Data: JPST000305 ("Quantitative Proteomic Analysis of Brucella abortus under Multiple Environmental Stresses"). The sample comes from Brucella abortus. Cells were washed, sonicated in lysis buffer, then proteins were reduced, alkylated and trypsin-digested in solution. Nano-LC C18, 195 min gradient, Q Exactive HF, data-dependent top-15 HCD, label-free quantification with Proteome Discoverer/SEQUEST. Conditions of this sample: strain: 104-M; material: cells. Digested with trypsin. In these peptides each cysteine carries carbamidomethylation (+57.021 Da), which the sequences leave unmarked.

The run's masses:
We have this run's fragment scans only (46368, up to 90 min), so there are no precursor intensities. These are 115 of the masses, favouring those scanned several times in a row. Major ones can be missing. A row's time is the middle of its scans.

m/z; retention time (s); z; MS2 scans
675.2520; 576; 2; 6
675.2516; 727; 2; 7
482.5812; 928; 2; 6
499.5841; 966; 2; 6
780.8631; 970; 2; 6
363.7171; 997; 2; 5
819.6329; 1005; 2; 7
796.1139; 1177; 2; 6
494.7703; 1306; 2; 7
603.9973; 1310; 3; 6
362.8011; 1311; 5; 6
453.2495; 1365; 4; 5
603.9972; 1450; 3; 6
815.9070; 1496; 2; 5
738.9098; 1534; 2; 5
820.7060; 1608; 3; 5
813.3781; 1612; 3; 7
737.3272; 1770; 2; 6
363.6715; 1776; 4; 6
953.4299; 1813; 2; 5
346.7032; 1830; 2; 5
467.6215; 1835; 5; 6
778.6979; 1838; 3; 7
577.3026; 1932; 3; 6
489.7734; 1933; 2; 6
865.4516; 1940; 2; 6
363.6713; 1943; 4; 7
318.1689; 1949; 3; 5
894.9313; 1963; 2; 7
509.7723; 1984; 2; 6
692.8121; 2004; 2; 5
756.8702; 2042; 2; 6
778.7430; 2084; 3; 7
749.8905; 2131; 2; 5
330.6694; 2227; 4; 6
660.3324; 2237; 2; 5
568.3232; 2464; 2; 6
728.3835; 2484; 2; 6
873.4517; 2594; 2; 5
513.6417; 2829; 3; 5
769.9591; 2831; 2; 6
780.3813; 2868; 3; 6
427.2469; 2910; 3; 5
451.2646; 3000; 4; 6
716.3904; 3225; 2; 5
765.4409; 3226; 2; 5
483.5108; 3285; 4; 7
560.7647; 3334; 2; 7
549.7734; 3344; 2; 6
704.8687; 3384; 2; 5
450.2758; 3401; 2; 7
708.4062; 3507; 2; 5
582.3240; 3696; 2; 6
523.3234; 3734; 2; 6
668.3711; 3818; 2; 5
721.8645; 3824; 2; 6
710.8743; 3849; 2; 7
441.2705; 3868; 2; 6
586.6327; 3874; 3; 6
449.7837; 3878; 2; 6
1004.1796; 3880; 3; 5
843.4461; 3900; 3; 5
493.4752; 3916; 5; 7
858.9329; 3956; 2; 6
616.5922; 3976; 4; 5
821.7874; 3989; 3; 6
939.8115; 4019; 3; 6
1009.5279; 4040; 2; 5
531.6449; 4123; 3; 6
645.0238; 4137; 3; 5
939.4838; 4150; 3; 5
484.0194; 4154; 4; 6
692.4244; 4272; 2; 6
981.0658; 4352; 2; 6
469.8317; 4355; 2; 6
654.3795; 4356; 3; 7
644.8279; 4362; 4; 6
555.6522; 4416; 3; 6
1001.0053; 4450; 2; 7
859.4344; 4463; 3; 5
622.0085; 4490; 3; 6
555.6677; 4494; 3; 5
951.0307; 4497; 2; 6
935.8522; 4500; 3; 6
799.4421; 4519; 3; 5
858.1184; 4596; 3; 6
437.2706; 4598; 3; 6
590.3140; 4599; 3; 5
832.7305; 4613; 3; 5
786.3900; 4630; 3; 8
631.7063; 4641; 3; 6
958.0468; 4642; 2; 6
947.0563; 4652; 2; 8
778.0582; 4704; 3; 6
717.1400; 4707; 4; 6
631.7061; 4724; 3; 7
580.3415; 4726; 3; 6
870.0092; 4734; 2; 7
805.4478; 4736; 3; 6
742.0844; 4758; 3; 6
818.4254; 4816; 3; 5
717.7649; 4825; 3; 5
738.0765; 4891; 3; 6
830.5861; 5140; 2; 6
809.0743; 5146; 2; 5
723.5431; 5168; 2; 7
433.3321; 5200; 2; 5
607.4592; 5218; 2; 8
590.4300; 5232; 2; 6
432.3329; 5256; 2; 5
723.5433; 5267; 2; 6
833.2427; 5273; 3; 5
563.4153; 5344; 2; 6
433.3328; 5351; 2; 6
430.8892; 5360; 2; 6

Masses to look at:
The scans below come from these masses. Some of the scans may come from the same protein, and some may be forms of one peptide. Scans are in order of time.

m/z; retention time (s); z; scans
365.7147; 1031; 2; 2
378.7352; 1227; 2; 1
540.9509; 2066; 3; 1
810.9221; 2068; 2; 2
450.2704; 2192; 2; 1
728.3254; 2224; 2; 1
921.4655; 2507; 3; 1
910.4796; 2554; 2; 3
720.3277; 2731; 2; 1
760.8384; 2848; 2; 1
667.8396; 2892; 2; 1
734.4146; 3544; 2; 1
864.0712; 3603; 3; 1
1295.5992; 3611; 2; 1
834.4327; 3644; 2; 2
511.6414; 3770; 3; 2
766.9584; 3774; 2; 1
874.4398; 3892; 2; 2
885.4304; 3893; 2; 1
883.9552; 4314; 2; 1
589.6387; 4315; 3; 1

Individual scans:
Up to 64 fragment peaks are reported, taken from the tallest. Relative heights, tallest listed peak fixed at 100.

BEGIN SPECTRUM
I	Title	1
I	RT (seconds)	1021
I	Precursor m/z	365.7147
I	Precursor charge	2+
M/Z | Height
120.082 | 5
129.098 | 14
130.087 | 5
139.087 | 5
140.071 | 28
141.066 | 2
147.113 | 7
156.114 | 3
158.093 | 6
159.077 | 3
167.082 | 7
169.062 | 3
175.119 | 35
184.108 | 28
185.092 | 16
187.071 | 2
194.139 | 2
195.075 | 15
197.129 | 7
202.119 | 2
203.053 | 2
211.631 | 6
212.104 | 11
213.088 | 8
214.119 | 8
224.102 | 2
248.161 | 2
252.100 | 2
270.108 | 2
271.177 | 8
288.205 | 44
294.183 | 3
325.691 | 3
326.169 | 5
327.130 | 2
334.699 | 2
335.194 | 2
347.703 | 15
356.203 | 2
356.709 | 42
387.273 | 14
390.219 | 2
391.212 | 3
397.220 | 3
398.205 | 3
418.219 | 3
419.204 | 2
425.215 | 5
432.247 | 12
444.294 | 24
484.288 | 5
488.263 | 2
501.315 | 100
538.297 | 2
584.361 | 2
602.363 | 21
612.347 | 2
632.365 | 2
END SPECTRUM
Proposed sequence: QTGGVLR
ID confidence: confident
Fragment ions:
| m/z | ion |
|---|---|
| 501.315 | y5 |
| 288.205 | y2 |
| 356.709 | precursor-H2O(2+) |
| 175.119 | y1 |
| 444.294 | y4 |
| 602.363 | y6 |
| 387.273 | y3 |
| 212.104 | b2-H2O |
| 271.177 | y2-NH3 |
| 214.119 | int GGV |
| 213.088 | b2-NH3 |
| 158.093 | y1-NH3 |
| 425.215 | b5-H2O |
| 484.288 | y5-NH3 |
| 159.077 | int TG |
| 327.130 | b4-NH3 |
| 270.108 | b3-NH3 |
| 538.297 | b6-H2O |
| 141.066 | int TG-H2O |
| 202.119 | a2 |

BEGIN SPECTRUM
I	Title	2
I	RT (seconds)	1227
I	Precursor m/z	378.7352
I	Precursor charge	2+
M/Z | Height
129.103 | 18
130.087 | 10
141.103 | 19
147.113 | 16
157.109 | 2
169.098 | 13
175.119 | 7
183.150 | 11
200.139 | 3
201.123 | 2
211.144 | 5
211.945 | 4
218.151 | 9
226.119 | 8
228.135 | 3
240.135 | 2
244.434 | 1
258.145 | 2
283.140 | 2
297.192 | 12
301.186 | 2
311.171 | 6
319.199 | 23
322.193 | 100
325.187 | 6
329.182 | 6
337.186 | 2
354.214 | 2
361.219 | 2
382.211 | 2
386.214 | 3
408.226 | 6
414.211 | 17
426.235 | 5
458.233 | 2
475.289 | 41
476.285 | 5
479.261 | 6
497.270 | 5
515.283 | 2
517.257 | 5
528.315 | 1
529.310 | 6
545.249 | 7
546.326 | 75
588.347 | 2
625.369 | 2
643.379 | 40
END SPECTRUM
Proposed sequence: LPAGVTAK
ID confidence: confident
Fragment ions:
| m/z | ion |
|---|---|
| 322.193 | y7(2+) |
| 546.326 | y6 |
| 475.289 | y5 |
| 643.379 | y7 |
| 319.199 | y3 |
| 141.103 | int PA-CO |
| 129.103 | y1-H2O |
| 147.113 | y1 |
| 169.098 | int PA |
| 183.150 | a2 |
| 130.087 | y1-NH3 |
| 218.151 | y2 |
| 226.119 | int PAG |
| 329.182 | int AGVT |
| 325.187 | int PAGV |
| 211.144 | b2 |
| 497.270 | int PAGVTA |
| 426.235 | int PAGVT |
| 228.135 | int AGV |
| 200.139 | y2-H2O |
| 240.135 | int GVT-H2O |
| 301.186 | y3-H2O |
| 258.145 | int GVT |
| 201.123 | y2-NH3 |
| 625.369 | y7-H2O |
| 528.315 | y6-H2O |

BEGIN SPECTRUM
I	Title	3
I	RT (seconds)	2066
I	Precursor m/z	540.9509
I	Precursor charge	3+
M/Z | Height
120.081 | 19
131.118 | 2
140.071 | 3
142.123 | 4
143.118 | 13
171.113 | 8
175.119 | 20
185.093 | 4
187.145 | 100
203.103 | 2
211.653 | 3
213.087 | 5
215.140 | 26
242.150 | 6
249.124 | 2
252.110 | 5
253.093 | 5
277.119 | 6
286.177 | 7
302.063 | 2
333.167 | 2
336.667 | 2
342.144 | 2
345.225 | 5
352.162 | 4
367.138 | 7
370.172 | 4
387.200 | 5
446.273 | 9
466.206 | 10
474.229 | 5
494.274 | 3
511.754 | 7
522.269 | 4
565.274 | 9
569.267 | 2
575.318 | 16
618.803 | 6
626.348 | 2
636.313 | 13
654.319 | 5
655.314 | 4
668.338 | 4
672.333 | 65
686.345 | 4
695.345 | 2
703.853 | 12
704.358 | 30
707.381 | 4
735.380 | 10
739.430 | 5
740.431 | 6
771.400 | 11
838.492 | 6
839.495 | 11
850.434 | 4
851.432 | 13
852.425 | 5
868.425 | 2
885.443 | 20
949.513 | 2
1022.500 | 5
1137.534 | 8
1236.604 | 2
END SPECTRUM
Proposed sequence: TLAVVDHNVPTSPDR
ID confidence: confident
Fragment ions:
| m/z | ion |
|---|---|
| 187.145 | a2 |
| 672.333 | y6 |
| 215.140 | b2 |
| 175.119 | y1 |
| 885.443 | y8 |
| 143.118 | int AV-CO |
| 703.853 | y13(2+) |
| 771.400 | y7 |
| 466.206 | int VDHN |
| 171.113 | int AV |
| 1137.534 | y10 |
| 367.138 | int DHN |
| 511.754 | y9(2+) |
| 286.177 | b3 |
| 618.803 | y11(2+) |
| 253.093 | int DH |
| 387.200 | y3 |
| 1022.500 | y9 |
| 252.110 | int HN |
| 213.087 | int PD |
| 654.319 | y6-H2O |
| 474.229 | y4 |
| 850.434 | b8 |
| 655.314 | y6-NH3 |
| 668.338 | y12(2+) |
| 185.093 | int SP |
| 352.162 | int VDH |
| 370.172 | y3-NH3 |
| 949.513 | b9 |
| 336.667 | y6(2+) |
| 695.345 | y13-NH3(2+) |
| 1236.604 | y11 |
| 868.425 | y8-NH3 |
| 569.267 | y10(2+) |
Apparently also in the isolation window: ETFEETGLR (2+), giving y3 345.225, y4 446.273, y5 575.318, y6 704.358, y7 851.432

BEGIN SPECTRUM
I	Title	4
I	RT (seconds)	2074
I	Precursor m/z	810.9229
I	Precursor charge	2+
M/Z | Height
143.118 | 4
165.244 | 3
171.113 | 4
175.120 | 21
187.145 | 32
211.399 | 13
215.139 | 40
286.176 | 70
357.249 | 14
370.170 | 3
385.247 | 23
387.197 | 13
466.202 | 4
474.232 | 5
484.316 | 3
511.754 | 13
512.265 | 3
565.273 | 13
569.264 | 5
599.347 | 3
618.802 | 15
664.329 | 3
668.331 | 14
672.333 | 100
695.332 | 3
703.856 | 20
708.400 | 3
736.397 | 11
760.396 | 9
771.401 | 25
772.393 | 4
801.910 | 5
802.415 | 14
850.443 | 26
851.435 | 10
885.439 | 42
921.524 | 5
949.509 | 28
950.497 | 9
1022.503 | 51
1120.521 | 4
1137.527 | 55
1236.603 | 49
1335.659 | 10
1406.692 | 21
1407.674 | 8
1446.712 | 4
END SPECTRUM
The same neutral mass as scan 3, in a different charge state and at about the same time. The peaks in common include scan 3's y9, y9(2+), y10, y10(2+), y11, y11(2+), y12(2+) and y13(2+).
Proposed sequence: TLAVVDHNVPTSPDR
ID confidence: confident
Fragment ions:
| m/z | ion |
|---|---|
| 672.333 | y6 |
| 286.176 | b3 |
| 1137.527 | y10 |
| 1022.503 | y9 |
| 1236.603 | y11 |
| 885.439 | y8 |
| 215.139 | b2 |
| 187.145 | a2 |
| 949.509 | b9 |
| 850.443 | b8 |
| 771.401 | y7 |
| 385.247 | b4 |
| 175.120 | y1 |
| 1406.692 | y13 |
| 703.856 | y13(2+) |
| 618.802 | y11(2+) |
| 357.249 | a4 |
| 668.331 | y12(2+) |
| 802.415 | precursor-NH3(2+) |
| 387.197 | y3 |
| 511.754 | y9(2+) |
| 736.397 | b7 |
| 1335.659 | y12 |
| 760.396 | y14(2+) |
| 474.232 | y4 |
| 569.264 | y10(2+) |
| 801.910 | precursor-H2O(2+) |
| 143.118 | int AV-CO |
| 1120.521 | y10-NH3 |
| 171.113 | int AV |
| 466.202 | int VDHN |
| 1446.712 | b14 |
| 599.347 | b6 |
| 695.332 | y13-NH3(2+) |
| 484.316 | b5 |
| 708.400 | a7 |
| 370.170 | y3-NH3 |

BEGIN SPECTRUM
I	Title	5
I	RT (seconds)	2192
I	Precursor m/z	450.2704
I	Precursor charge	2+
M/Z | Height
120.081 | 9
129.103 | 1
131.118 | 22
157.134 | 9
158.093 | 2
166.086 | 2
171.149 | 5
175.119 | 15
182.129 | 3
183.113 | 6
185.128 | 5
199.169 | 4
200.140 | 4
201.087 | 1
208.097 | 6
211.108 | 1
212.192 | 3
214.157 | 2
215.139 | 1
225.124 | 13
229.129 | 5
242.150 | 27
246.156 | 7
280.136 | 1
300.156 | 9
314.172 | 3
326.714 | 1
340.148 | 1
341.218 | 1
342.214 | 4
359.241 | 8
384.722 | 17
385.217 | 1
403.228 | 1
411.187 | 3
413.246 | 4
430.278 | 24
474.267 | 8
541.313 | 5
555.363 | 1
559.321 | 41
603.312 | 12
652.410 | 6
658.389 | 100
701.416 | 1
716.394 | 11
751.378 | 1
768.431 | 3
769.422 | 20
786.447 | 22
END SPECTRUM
Proposed sequence: IQVEALAR
ID confidence: confident
Fragment ions:
| m/z | ion |
|---|---|
| 658.389 | y6 |
| 559.321 | y5 |
| 242.150 | b2 |
| 430.278 | y4 |
| 786.447 | y7 |
| 769.422 | y7-NH3 |
| 384.722 | y7-H2O(2+) |
| 175.119 | y1 |
| 225.124 | b2-NH3 |
| 157.134 | int AL-CO |
| 300.156 | int VEA |
| 359.241 | y3 |
| 246.156 | y2 |
| 541.313 | y5-H2O |
| 185.128 | int AL |
| 229.129 | y2-NH3 |
| 342.214 | y3-NH3 |
| 768.431 | y7-H2O |
| 314.172 | int EAL |
| 214.157 | a2 |
| 158.093 | y1-NH3 |
| 385.217 | y7-NH3(2+) |
| 201.087 | int EA |
| 341.218 | b3 |

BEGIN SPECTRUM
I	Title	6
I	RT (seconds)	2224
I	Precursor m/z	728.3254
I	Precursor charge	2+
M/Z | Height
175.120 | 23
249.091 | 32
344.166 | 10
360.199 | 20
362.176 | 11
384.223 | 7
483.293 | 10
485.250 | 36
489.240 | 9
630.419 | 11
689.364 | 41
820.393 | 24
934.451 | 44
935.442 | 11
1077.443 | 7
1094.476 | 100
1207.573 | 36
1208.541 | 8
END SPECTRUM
Proposed sequence: M(+15.99)TICNMSIEGGAR
ID confidence: confident
Fragment ions:
| m/z | ion |
|---|---|
| 1094.476 | y10 |
| 934.451 | y9 |
| 689.364 | y7 |
| 1207.573 | y11 |
| 249.091 | b2 |
| 820.393 | y8 |
| 175.120 | y1 |
| 360.199 | y4 |
| 362.176 | b3 |
| 344.166 | b3-H2O |
| 489.240 | y5 |
| 1077.443 | y10-NH3 |

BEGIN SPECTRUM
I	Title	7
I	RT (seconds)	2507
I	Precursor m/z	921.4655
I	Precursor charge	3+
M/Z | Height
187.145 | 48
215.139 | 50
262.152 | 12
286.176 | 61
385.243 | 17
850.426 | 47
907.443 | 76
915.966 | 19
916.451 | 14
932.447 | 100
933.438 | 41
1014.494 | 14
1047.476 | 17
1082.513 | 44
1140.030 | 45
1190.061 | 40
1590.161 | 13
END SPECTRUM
Compared with scan 4, this peptide measures about 1141.54 Da heavier. Recurring here: scan 4's b2, b3, b4 and b8. Moved by the same mass, divided by the ion's charge: that scan's y9(2+) to 1082.513 (y19(2+) here), y10(2+) to 1140.030 (y20(2+) here).
Proposed sequence: TLAVVDHNVPTSPDRIN(+0.98)GIQNEESR
ID confidence: probable
Fragment ions:
| m/z | ion |
|---|---|
| 932.447 | y8 |
| 907.443 | y16(2+) |
| 286.176 | b3 |
| 215.139 | b2 |
| 187.145 | a2 |
| 850.426 | b8 |
| 1140.030 | y20(2+) |
| 1082.513 | y19(2+) |
| 915.966 | b17(2+) |
| 1047.476 | y9 |
| 385.243 | b4 |
| 262.152 | y2 |

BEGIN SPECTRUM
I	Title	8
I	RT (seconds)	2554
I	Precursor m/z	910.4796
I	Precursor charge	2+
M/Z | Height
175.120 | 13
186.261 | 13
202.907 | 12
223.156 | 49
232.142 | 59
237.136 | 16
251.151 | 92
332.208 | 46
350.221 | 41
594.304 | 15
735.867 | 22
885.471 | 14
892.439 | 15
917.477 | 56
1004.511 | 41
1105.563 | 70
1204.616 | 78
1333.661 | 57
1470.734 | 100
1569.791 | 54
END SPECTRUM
Proposed sequence: HLVHEVTSPQAFEGLR
ID confidence: confident
Fragment ions:
| m/z | ion |
|---|---|
| 1470.734 | y13 |
| 251.151 | b2 |
| 1204.616 | y11 |
| 1105.563 | y10 |
| 1333.661 | y12 |
| 917.477 | y8 |
| 1569.791 | y14 |
| 223.156 | a2 |
| 332.208 | b3-H2O |
| 1004.511 | y9 |
| 350.221 | b3 |
| 735.867 | y13(2+) |
| 594.304 | y11-NH3(2+) |
| 885.471 | b8-H2O |
| 175.120 | y1 |

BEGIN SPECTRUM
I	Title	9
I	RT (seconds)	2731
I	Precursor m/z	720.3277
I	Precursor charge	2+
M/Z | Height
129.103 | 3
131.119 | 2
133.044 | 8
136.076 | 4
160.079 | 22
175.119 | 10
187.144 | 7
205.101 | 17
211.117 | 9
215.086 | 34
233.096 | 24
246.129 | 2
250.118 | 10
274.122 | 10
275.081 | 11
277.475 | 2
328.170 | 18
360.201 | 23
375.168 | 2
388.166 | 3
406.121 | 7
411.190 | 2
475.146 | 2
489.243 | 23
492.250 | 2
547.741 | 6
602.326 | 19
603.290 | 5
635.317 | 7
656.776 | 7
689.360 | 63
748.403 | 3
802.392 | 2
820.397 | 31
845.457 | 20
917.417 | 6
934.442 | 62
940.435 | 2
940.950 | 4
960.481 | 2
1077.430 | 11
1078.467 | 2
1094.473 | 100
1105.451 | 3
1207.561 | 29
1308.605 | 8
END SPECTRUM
Against scan 6, the neutral mass is about 16.00 Da lighter. Shared peaks include that scan's y1, y4, y5, y7, y8, y9, y10 and y11. Moved by the same mass: scan 6's b2 to 233.096.
Proposed sequence: MTICNMSIEGGAR
ID confidence: confident
Fragment ions:
| m/z | ion |
|---|---|
| 1094.473 | y10 |
| 689.360 | y7 |
| 934.442 | y9 |
| 215.086 | b2-H2O |
| 820.397 | y8 |
| 1207.561 | y11 |
| 233.096 | b2 |
| 489.243 | y5 |
| 360.201 | y4 |
| 602.326 | y6 |
| 328.170 | b3-H2O |
| 205.101 | a2 |
| 275.081 | int CN |
| 175.119 | y1 |
| 274.122 | int IC |
| 1308.605 | y12 |
| 133.044 | C(cam) immonium |
| 406.121 | int CNM |
| 917.417 | y9-NH3 |
| 547.741 | y10(2+) |
| 388.166 | int ICN |
| 375.168 | int TIC |
| 246.129 | int IC-CO |
| 802.392 | y8-H2O |

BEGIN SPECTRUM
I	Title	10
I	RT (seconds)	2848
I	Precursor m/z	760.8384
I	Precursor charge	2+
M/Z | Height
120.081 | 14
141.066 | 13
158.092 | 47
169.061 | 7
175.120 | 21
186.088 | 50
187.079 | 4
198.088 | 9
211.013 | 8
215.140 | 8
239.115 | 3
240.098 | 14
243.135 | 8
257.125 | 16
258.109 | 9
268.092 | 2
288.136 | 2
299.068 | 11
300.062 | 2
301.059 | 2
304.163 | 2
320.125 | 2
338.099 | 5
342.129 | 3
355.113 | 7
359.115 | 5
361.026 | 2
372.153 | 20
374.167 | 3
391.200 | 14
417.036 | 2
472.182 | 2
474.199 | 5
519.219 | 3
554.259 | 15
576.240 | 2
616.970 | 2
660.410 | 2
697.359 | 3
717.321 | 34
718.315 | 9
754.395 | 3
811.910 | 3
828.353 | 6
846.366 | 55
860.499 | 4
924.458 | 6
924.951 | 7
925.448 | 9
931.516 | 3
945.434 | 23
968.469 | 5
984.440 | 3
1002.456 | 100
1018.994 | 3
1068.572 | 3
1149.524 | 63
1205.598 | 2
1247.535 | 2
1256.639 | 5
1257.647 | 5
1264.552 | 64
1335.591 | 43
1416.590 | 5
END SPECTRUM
Proposed sequence: NAADFGVEYYSER
ID confidence: confident
Fragment ions:
| m/z | ion |
|---|---|
| 1002.456 | y8 |
| 1264.552 | y10 |
| 1149.524 | y9 |
| 846.366 | y6 |
| 186.088 | b2 |
| 158.092 | a2 |
| 1335.591 | y11 |
| 717.321 | y5 |
| 945.434 | y7 |
| 175.120 | y1 |
| 372.153 | b4 |
| 257.125 | b3 |
| 554.259 | y4 |
| 120.081 | F immonium |
| 240.098 | b3-NH3 |
| 258.109 | int AAD |
| 169.061 | b2-NH3 |
| 828.353 | y6-H2O |
| 374.167 | y3-NH3 |
| 239.115 | b3-H2O |
| 984.440 | y8-H2O |
| 519.219 | b5 |
| 320.125 | int DFG |
| 576.240 | b6 |
| 1247.535 | y10-NH3 |
| 304.163 | y2 |

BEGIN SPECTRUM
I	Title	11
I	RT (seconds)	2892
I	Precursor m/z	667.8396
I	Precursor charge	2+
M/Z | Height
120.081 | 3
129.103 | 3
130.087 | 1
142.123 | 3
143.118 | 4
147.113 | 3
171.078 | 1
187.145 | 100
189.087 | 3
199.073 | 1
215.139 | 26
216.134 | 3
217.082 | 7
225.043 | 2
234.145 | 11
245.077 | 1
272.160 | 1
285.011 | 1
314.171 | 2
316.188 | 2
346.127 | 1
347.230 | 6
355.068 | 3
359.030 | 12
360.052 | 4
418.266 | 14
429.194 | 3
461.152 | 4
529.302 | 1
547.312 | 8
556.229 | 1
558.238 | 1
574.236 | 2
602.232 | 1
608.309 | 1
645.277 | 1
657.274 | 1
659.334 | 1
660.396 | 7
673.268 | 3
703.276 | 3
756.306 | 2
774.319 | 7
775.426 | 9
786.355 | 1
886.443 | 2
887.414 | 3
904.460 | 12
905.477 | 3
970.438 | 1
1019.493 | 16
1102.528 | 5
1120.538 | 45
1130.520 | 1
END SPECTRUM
Proposed sequence: TLTDEDLEALSK
ID confidence: confident
Fragment ions:
| m/z | ion |
|---|---|
| 187.145 | a2 |
| 1120.538 | y10 |
| 215.139 | b2 |
| 1019.493 | y9 |
| 418.266 | y4 |
| 904.460 | y8 |
| 234.145 | y2 |
| 775.426 | y7 |
| 547.312 | y5 |
| 660.396 | y6 |
| 217.082 | int TD |
| 347.230 | y3 |
| 1102.528 | y10-H2O |
| 461.152 | int TDED |
| 147.113 | y1 |
| 129.103 | y1-H2O |
| 189.087 | int TD-CO |
| 216.134 | y2-H2O |
| 316.188 | b3 |
| 886.443 | y8-H2O |
| 314.171 | int LEA |
| 245.077 | int DE |
| 199.073 | int TD-H2O |
| 272.160 | int ALS |
| 659.334 | precursor-NH3(2+) |
| 608.309 | y11-H2O(2+) |
| 130.087 | y1-NH3 |
| 657.274 | b6-H2O |
| 529.302 | y5-H2O |
| 346.127 | int TDE |
| 970.438 | b9-H2O |

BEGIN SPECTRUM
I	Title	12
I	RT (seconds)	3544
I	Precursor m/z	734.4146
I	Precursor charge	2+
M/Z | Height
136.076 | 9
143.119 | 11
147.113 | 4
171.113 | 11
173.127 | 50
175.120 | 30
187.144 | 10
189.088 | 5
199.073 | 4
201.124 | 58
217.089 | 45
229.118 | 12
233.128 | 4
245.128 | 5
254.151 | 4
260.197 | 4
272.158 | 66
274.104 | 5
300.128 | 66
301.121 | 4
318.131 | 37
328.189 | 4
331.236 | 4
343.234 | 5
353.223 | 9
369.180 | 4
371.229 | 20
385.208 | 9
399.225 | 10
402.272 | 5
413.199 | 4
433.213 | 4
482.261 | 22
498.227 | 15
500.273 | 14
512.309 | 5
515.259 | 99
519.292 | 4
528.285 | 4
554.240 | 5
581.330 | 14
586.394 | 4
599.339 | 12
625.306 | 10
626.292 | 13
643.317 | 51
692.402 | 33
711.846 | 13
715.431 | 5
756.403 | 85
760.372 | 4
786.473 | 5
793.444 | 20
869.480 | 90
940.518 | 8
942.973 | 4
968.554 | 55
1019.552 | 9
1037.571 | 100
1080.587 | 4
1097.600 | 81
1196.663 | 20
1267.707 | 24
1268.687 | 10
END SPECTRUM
Proposed sequence: SIAVEVLLQPQDR
ID confidence: confident
Fragment ions:
| m/z | ion |
|---|---|
| 515.259 | y4 |
| 869.480 | y7 |
| 756.403 | y6 |
| 1097.600 | y9 |
| 272.158 | b3 |
| 201.124 | b2 |
| 968.554 | y8 |
| 643.317 | y5 |
| 173.127 | a2 |
| 175.120 | y1 |
| 1267.707 | y11 |
| 482.261 | b5-H2O |
| 1196.663 | y10 |
| 371.229 | b4 |
| 498.227 | y4-NH3 |
| 581.330 | b6-H2O |
| 500.273 | b5 |
| 626.292 | y5-NH3 |
| 599.339 | b6 |
| 229.118 | int VE |
| 171.113 | int AV |
| 143.119 | int AV-CO |
| 625.306 | y5-H2O |
| 399.225 | int AVEV |
| 353.223 | b4-H2O |
| 343.234 | a4 |
| 254.151 | b3-H2O |
| 328.189 | int VEV |
Apparently also in the isolation window: TDTLPFTPYATIK (2+), giving y1 147.113, y2 260.197, b3 318.131, y6 692.402, y7 793.444, y8 940.518, y9 1037.571

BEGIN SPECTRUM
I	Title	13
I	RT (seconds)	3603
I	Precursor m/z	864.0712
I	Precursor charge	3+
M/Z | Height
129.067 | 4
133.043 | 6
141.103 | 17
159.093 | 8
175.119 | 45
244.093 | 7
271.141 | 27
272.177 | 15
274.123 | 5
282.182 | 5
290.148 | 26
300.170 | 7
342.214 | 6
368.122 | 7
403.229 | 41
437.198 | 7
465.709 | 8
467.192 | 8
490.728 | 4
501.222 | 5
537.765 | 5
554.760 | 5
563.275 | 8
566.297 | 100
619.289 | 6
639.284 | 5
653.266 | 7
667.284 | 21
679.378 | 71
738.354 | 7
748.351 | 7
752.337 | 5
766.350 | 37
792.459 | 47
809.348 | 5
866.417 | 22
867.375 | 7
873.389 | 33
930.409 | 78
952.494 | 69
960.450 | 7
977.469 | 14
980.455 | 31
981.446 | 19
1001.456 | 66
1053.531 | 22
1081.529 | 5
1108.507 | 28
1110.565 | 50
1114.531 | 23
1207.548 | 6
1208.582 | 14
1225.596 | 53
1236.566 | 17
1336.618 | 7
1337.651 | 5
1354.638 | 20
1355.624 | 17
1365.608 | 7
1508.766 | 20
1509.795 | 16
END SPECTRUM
Proposed sequence: IWDDHVVDQQEDGTCLLYIDR
ID confidence: confident
Fragment ions:
| m/z | ion |
|---|---|
| 566.297 | y4 |
| 679.378 | y5 |
| 952.494 | y7 |
| 1225.596 | y10 |
| 1110.565 | y9 |
| 792.459 | y6 |
| 175.119 | y1 |
| 403.229 | y3 |
| 766.350 | b6 |
| 980.455 | b8 |
| 1108.507 | b9 |
| 290.148 | y2 |
| 1053.531 | y8 |
| 667.284 | b5 |
| 1354.638 | y11 |
| 1236.566 | b10 |
| 272.177 | a2 |
| 1208.582 | y10-NH3 |
| 467.192 | int DDHV |
| 159.093 | W immonium |
| 368.122 | int DDH |
| 738.354 | a6 |
| 1336.618 | y11-H2O |
| 300.170 | b2 |
| 748.351 | b6-H2O |
| 244.093 | int DQ |
| 1365.608 | b11 |
| 133.043 | C(cam) immonium |
| 554.760 | b9(2+) |
| 274.123 | int CL |
| 490.728 | b8(2+) |

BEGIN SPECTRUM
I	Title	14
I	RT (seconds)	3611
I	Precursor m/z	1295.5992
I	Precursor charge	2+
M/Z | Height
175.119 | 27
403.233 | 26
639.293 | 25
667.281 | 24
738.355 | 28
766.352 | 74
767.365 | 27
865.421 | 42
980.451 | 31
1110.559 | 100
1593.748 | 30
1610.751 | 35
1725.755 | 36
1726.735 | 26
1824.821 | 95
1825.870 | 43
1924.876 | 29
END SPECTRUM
Same neutral mass as scan 13, at another charge and at about the same time. Shared peaks include that scan's b5, b6, b8, y1, y3 and y9.
Proposed sequence: IWDDHVVDQQEDGTCLLYIDR
ID confidence: probable
Fragment ions:
| m/z | ion |
|---|---|
| 1110.559 | y9 |
| 1824.821 | y15 |
| 766.352 | b6 |
| 865.421 | b7 |
| 1725.755 | y14 |
| 1610.751 | y13 |
| 980.451 | b8 |
| 1593.748 | y13-NH3 |
| 738.355 | a6 |
| 175.119 | y1 |
| 403.233 | y3 |
| 639.293 | a5 |
| 667.281 | b5 |

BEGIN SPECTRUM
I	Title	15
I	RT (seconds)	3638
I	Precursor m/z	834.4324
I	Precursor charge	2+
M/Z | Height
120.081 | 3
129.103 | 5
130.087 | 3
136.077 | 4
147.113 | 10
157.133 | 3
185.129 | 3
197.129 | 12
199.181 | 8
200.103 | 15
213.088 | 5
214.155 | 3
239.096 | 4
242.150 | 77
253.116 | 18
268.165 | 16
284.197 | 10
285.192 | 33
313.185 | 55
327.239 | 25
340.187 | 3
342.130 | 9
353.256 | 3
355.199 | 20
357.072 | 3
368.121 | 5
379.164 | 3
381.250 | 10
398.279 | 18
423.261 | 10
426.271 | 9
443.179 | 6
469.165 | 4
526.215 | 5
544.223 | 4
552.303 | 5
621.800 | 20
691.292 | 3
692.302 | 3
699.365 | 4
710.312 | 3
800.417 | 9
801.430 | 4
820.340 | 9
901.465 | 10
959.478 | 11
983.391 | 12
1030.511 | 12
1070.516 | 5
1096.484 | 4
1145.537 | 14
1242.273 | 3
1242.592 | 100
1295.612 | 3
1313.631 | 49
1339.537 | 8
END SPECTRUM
Proposed sequence: AGLIAPDETTFEYIK
ID confidence: confident
Fragment ions:
| m/z | ion |
|---|---|
| 1242.592 | y10 |
| 242.150 | b3 |
| 1313.631 | y11 |
| 621.800 | y10(2+) |
| 398.279 | a5 |
| 1145.537 | y9 |
| 1030.511 | y8 |
| 284.197 | int GLI |
| 147.113 | y1 |
| 423.261 | y3 |
| 901.465 | y7 |
| 426.271 | b5 |
| 342.130 | int PDE |
| 800.417 | y6 |
| 443.179 | int PDET |
| 552.303 | y4 |
| 213.088 | int PD |
| 129.103 | y1-H2O |
| 699.365 | y5 |
| 136.077 | Y immonium |
| 544.223 | int PDETT |
| 1295.612 | y11-H2O |
| 120.081 | F immonium |
| 185.129 | int IA |
| 157.133 | int IA-CO |
| 214.155 | a3 |
| 691.292 | int PDETTF |
| 130.087 | y1-NH3 |

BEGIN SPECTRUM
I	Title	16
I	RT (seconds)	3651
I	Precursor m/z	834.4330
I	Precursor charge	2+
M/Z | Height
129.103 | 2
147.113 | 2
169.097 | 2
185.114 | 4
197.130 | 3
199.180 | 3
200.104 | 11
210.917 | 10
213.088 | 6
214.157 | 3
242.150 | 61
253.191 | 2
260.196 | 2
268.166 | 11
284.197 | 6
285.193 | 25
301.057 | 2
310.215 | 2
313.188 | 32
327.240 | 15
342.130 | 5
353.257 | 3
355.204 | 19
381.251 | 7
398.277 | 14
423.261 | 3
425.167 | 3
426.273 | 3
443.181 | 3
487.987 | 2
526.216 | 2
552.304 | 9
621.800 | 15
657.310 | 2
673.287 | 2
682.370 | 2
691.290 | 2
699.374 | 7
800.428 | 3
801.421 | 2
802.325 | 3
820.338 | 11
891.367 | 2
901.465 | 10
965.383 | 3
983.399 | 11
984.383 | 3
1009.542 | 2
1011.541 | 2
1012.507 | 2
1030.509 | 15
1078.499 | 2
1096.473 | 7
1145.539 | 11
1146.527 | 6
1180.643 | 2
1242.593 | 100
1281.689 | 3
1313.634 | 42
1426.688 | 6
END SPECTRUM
The same precursor as scan 15 and at about the same time. The peaks in common include scan 15's y5, y6, y7, y8, y9, y10, y10(2+) and y11.
Proposed sequence: AGLIAPDETTFEYIK
ID confidence: confident
Fragment ions:
| m/z | ion |
|---|---|
| 1242.593 | y10 |
| 242.150 | b3 |
| 1313.634 | y11 |
| 1030.509 | y8 |
| 621.800 | y10(2+) |
| 398.277 | a5 |
| 1145.539 | y9 |
| 901.465 | y7 |
| 552.304 | y4 |
| 699.374 | y5 |
| 284.197 | int GLI |
| 213.088 | int PD |
| 342.130 | int PDE |
| 443.181 | int PDET |
| 426.273 | b5 |
| 800.428 | y6 |
| 423.261 | y3 |
| 214.157 | a3 |
| 129.103 | y1-H2O |
| 260.196 | y2 |
| 169.097 | int AP |
| 147.113 | y1 |
| 1012.507 | y8-H2O |

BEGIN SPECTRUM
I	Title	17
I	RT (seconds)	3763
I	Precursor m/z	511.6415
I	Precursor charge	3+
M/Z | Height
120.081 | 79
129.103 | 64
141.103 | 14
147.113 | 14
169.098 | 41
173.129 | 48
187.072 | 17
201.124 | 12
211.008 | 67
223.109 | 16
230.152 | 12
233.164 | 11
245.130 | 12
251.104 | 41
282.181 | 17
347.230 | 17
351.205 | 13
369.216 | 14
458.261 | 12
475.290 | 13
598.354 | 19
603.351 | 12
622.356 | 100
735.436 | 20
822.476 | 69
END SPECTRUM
Proposed sequence: TKPALSLSLFQSLK
ID confidence: confident
Fragment ions:
| m/z | ion |
|---|---|
| 622.356 | y5 |
| 120.081 | F immonium |
| 822.476 | y7 |
| 129.103 | y1-H2O |
| 173.129 | int LS-CO |
| 169.098 | int PA |
| 735.436 | y6 |
| 598.354 | b6 |
| 282.181 | int PAL |
| 347.230 | y3 |
| 369.216 | int PALS |
| 147.113 | y1 |
| 141.103 | int PA-CO |
| 475.290 | y4 |
| 201.124 | int LS |
| 458.261 | y4-NH3 |
| 230.152 | b2 |

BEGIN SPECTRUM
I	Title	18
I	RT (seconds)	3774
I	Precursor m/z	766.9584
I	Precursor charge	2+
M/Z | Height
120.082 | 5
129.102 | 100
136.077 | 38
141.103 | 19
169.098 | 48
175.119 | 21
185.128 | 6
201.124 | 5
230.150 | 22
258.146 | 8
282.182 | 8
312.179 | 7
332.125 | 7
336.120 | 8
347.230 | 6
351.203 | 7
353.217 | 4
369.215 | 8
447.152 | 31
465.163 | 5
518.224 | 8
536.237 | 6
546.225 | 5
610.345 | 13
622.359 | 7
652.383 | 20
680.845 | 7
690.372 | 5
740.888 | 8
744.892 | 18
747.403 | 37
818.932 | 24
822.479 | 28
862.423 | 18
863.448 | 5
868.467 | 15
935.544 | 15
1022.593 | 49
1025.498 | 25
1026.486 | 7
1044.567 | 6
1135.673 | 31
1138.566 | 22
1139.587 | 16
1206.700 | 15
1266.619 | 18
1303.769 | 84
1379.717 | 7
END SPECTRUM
The same neutral mass as scan 17, at another charge and at about the same time. The peaks in common include that scan's b2, y3, y5 and y7.
Proposed sequence: TKPALSLSLFQSLK
ID confidence: confident
Fragment ions:
| m/z | ion |
|---|---|
| 129.102 | y1-H2O |
| 1303.769 | y12 |
| 1022.593 | y9 |
| 1135.673 | y10 |
| 822.479 | y7 |
| 230.150 | b2 |
| 652.383 | y12(2+) |
| 935.544 | y8 |
| 1206.700 | y11 |
| 369.215 | int PALS |
| 282.182 | int PAL |
| 622.359 | y5 |
| 347.230 | y3 |
| 120.082 | F immonium |
Apparently also in the isolation window: EGYDVVGVTLQLYDHGAAVHR (3+), giving y1 175.119, y2 312.179, b4 465.163, y6 610.345, y7 747.403, y8 862.423, y9 1025.498, y12 1379.717

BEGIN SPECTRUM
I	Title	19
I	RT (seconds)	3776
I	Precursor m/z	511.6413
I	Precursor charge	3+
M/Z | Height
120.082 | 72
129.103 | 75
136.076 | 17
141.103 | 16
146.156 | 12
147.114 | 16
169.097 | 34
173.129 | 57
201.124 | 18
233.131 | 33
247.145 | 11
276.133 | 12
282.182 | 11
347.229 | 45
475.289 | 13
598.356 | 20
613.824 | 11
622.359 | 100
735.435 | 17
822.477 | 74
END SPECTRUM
The same neutral mass as scan 18, at another charge and at about the same time. Shared peaks include that scan's y3, y5 and y7.
Proposed sequence: TKPALSLSLFQSLK
ID confidence: confident
Fragment ions:
| m/z | ion |
|---|---|
| 622.359 | y5 |
| 129.103 | y1-H2O |
| 822.477 | y7 |
| 120.082 | F immonium |
| 173.129 | int LS-CO |
| 347.229 | y3 |
| 169.097 | int PA |
| 598.356 | b6 |
| 201.124 | int LS |
| 735.435 | y6 |
| 147.114 | y1 |
| 141.103 | int PA-CO |
| 475.289 | y4 |
| 276.133 | int FQ |
| 282.182 | int PAL |

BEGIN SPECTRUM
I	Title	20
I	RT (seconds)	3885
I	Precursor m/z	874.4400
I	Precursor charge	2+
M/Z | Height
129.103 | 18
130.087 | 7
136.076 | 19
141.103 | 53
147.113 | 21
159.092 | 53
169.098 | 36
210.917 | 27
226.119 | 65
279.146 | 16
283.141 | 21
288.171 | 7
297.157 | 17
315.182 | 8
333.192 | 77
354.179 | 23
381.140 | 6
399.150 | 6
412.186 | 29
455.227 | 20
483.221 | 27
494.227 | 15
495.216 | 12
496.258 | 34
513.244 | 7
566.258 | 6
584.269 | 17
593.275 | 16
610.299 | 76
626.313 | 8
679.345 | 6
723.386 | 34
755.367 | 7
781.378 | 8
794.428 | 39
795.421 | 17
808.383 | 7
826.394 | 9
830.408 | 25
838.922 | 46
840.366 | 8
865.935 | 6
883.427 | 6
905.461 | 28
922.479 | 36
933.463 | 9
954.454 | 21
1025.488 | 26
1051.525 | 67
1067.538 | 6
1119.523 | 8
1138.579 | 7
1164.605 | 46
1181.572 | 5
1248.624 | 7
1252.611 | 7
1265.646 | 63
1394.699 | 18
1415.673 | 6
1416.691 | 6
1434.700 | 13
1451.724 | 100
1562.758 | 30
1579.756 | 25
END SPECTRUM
Proposed sequence: APQGETLEQAINYWK
ID confidence: confident
Fragment ions:
| m/z | ion |
|---|---|
| 1451.724 | y12 |
| 333.192 | y2 |
| 610.299 | y4 |
| 1051.525 | y8 |
| 226.119 | int PQ |
| 1265.646 | y10 |
| 159.092 | W immonium |
| 141.103 | a2 |
| 838.922 | y14(2+) |
| 1164.605 | y9 |
| 794.428 | y6 |
| 922.479 | y7 |
| 169.098 | b2 |
| 496.258 | y3 |
| 723.386 | y5 |
| 1562.758 | y13-NH3 |
| 412.186 | int PQGE |
| 905.461 | y7-NH3 |
| 483.221 | b5 |
| 1025.488 | b10 |
| 830.408 | y14-NH3(2+) |
| 354.179 | b4 |
| 147.113 | y1 |
| 283.141 | int PQG |
| 954.454 | b9 |
| 455.227 | a5 |
| 136.076 | Y immonium |
| 129.103 | y1-H2O |
| 1394.699 | y11 |
| 584.269 | b6 |
| 297.157 | b3 |
| 593.275 | y4-NH3 |
| 279.146 | b3-H2O |
| 1434.700 | y12-NH3 |
| 826.394 | b8 |
| 781.378 | y13-H2O(2+) |
| 315.182 | y2-H2O |
| 626.313 | int PQGETL |
| 1252.611 | b12 |
| 1248.624 | y10-NH3 |
| 1138.579 | b11 |
| 130.087 | y1-NH3 |
| 808.383 | b8-H2O |
| 865.935 | precursor-NH3(2+) |
| 679.345 | b7-H2O |
| 566.258 | b6-H2O |
| 1415.673 | b13 |

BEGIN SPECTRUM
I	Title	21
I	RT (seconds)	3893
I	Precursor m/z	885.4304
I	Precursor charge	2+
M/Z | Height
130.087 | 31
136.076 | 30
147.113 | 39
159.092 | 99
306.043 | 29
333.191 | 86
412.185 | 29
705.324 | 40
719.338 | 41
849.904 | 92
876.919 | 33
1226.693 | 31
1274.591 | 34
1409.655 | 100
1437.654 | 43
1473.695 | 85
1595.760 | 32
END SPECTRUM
Proposed sequence: APQGETLEQAINYWK plus a sodium ion in place of a proton (+21.982 Da), site not determined
ID confidence: possible
Fragment ions:
| m/z | ion |
|---|---|
| 1409.655 | a13 |
| 159.092 | W immonium |
| 849.904 | y14(2+) |
| 333.191 | y2 |
| 1473.695 | y12 |
| 1437.654 | b13 |
| 719.338 | b7 |
| 147.113 | y1 |
| 1274.591 | b12 |
| 876.919 | precursor-NH3(2+) |
| 130.087 | y1-NH3 |
| 136.076 | Y immonium |

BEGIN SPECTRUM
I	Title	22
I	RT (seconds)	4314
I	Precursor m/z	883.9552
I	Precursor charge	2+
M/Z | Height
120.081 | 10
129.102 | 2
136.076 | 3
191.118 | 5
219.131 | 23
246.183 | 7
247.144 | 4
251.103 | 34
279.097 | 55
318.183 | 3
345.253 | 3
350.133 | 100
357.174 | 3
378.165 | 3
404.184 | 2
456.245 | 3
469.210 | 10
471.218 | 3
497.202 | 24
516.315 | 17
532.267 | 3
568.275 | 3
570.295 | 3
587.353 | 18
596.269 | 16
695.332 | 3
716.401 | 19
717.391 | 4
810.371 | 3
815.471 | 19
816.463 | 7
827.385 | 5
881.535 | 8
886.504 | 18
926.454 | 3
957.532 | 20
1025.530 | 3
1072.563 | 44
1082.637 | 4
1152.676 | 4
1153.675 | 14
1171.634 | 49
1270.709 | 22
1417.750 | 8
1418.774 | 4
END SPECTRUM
Proposed sequence: DYAFVVDAAVEAGNVVK
ID confidence: confident
Fragment ions:
| m/z | ion |
|---|---|
| 350.133 | b3 |
| 279.097 | b2 |
| 1171.634 | y12 |
| 1072.563 | y11 |
| 251.103 | a2 |
| 497.202 | b4 |
| 1270.709 | y13 |
| 957.532 | y10 |
| 716.401 | y7 |
| 815.471 | y8 |
| 886.504 | y9 |
| 587.353 | y6 |
| 516.315 | y5 |
| 596.269 | b5 |
| 120.081 | F immonium |
| 469.210 | a4 |
| 1417.750 | y14 |
| 246.183 | y2 |
| 247.144 | int FV |
| 568.275 | a5 |
| 345.253 | y3 |
| 136.076 | Y immonium |
| 318.183 | int AFV |
| 810.371 | b7 |
| 695.332 | b6 |
| 129.102 | y1-H2O |

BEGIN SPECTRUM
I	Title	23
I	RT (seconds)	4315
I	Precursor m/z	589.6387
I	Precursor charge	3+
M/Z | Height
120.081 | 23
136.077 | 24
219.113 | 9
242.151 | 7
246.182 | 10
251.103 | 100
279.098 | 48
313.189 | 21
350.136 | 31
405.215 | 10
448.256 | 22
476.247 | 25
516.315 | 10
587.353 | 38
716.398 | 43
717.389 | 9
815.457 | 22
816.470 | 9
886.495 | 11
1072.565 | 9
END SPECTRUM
Same neutral mass as scan 22, at another charge and at about the same time. Shared peaks include that scan's b3, y2, y5, y6, y7, y8, y9 and y11.
Proposed sequence: DYAFVVDAAVEAGNVVK
ID confidence: confident
Fragment ions:
| m/z | ion |
|---|---|
| 251.103 | a2 |
| 279.098 | b2 |
| 716.398 | y7 |
| 587.353 | y6 |
| 350.136 | b3 |
| 136.077 | Y immonium |
| 120.081 | F immonium |
| 815.457 | y8 |
| 313.189 | int NVV |
| 886.495 | y9 |
| 246.182 | y2 |
| 516.315 | y5 |
| 219.113 | int AF |
| 1072.565 | y11 |
| 242.151 | int AAV |

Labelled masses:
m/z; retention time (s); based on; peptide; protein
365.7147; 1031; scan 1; QTGGVLR; pheT
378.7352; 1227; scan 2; LPAGVTAK; leuC
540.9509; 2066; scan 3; TLAVVDHNVPTSPDR; leuC
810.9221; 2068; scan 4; TLAVVDHNVPTSPDR; leuC
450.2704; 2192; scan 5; IQVEALAR; leuC
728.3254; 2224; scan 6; M(+15.99)TICNMSIEGGAR; leuC
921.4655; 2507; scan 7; TLAVVDHNVPTSPDRIN(+0.98)GIQNEESR; leuC
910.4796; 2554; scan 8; HLVHEVTSPQAFEGLR; leuC
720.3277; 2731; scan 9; MTICNMSIEGGAR; leuC
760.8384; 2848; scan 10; NAADFGVEYYSER; leuC
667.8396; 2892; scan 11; TLTDEDLEALSK; pheT
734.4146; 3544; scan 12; SIAVEVLLQPQDR; pheT
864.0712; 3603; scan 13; IWDDHVVDQQEDGTCLLYIDR; leuC
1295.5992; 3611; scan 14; IWDDHVVDQQEDGTCLLYIDR; leuC
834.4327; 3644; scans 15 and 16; AGLIAPDETTFEYIK; leuC
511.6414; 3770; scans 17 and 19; TKPALSLSLFQSLK; pheT
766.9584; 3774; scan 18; TKPALSLSLFQSLK; pheT
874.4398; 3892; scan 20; APQGETLEQAINYWK; leuC
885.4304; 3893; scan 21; APQGETLEQAINYWK plus a sodium ion in place of a proton (+21.982 Da), site not determined (only a guess); leuC, if the peptide is right
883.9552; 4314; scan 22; DYAFVVDAAVEAGNVVK; pheT
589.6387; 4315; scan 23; DYAFVVDAAVEAGNVVK; pheT

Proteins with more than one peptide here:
- Scans 1, 11, 12, 17, 18, 19, 22 and 23: 5 peptides of Phenylalanine--tRNA ligase beta subunit (pheT, Q57AD9). These scans cover residues 703-716, 718-734, 764-788 and 797-803 of its 804 residues.
- Scans 2, 3, 4, 5, 6, 7, 8, 9, 10, 13, 14, 15, 16 and 20: 10 peptides of 3-isopropylmalate dehydratase large subunit (leuC, Q57AZ0). These scans cover residues 11-47, 59-104, 177-184, 220-247 and 252-266 of its 469 residues. Scan 21 may belong here too.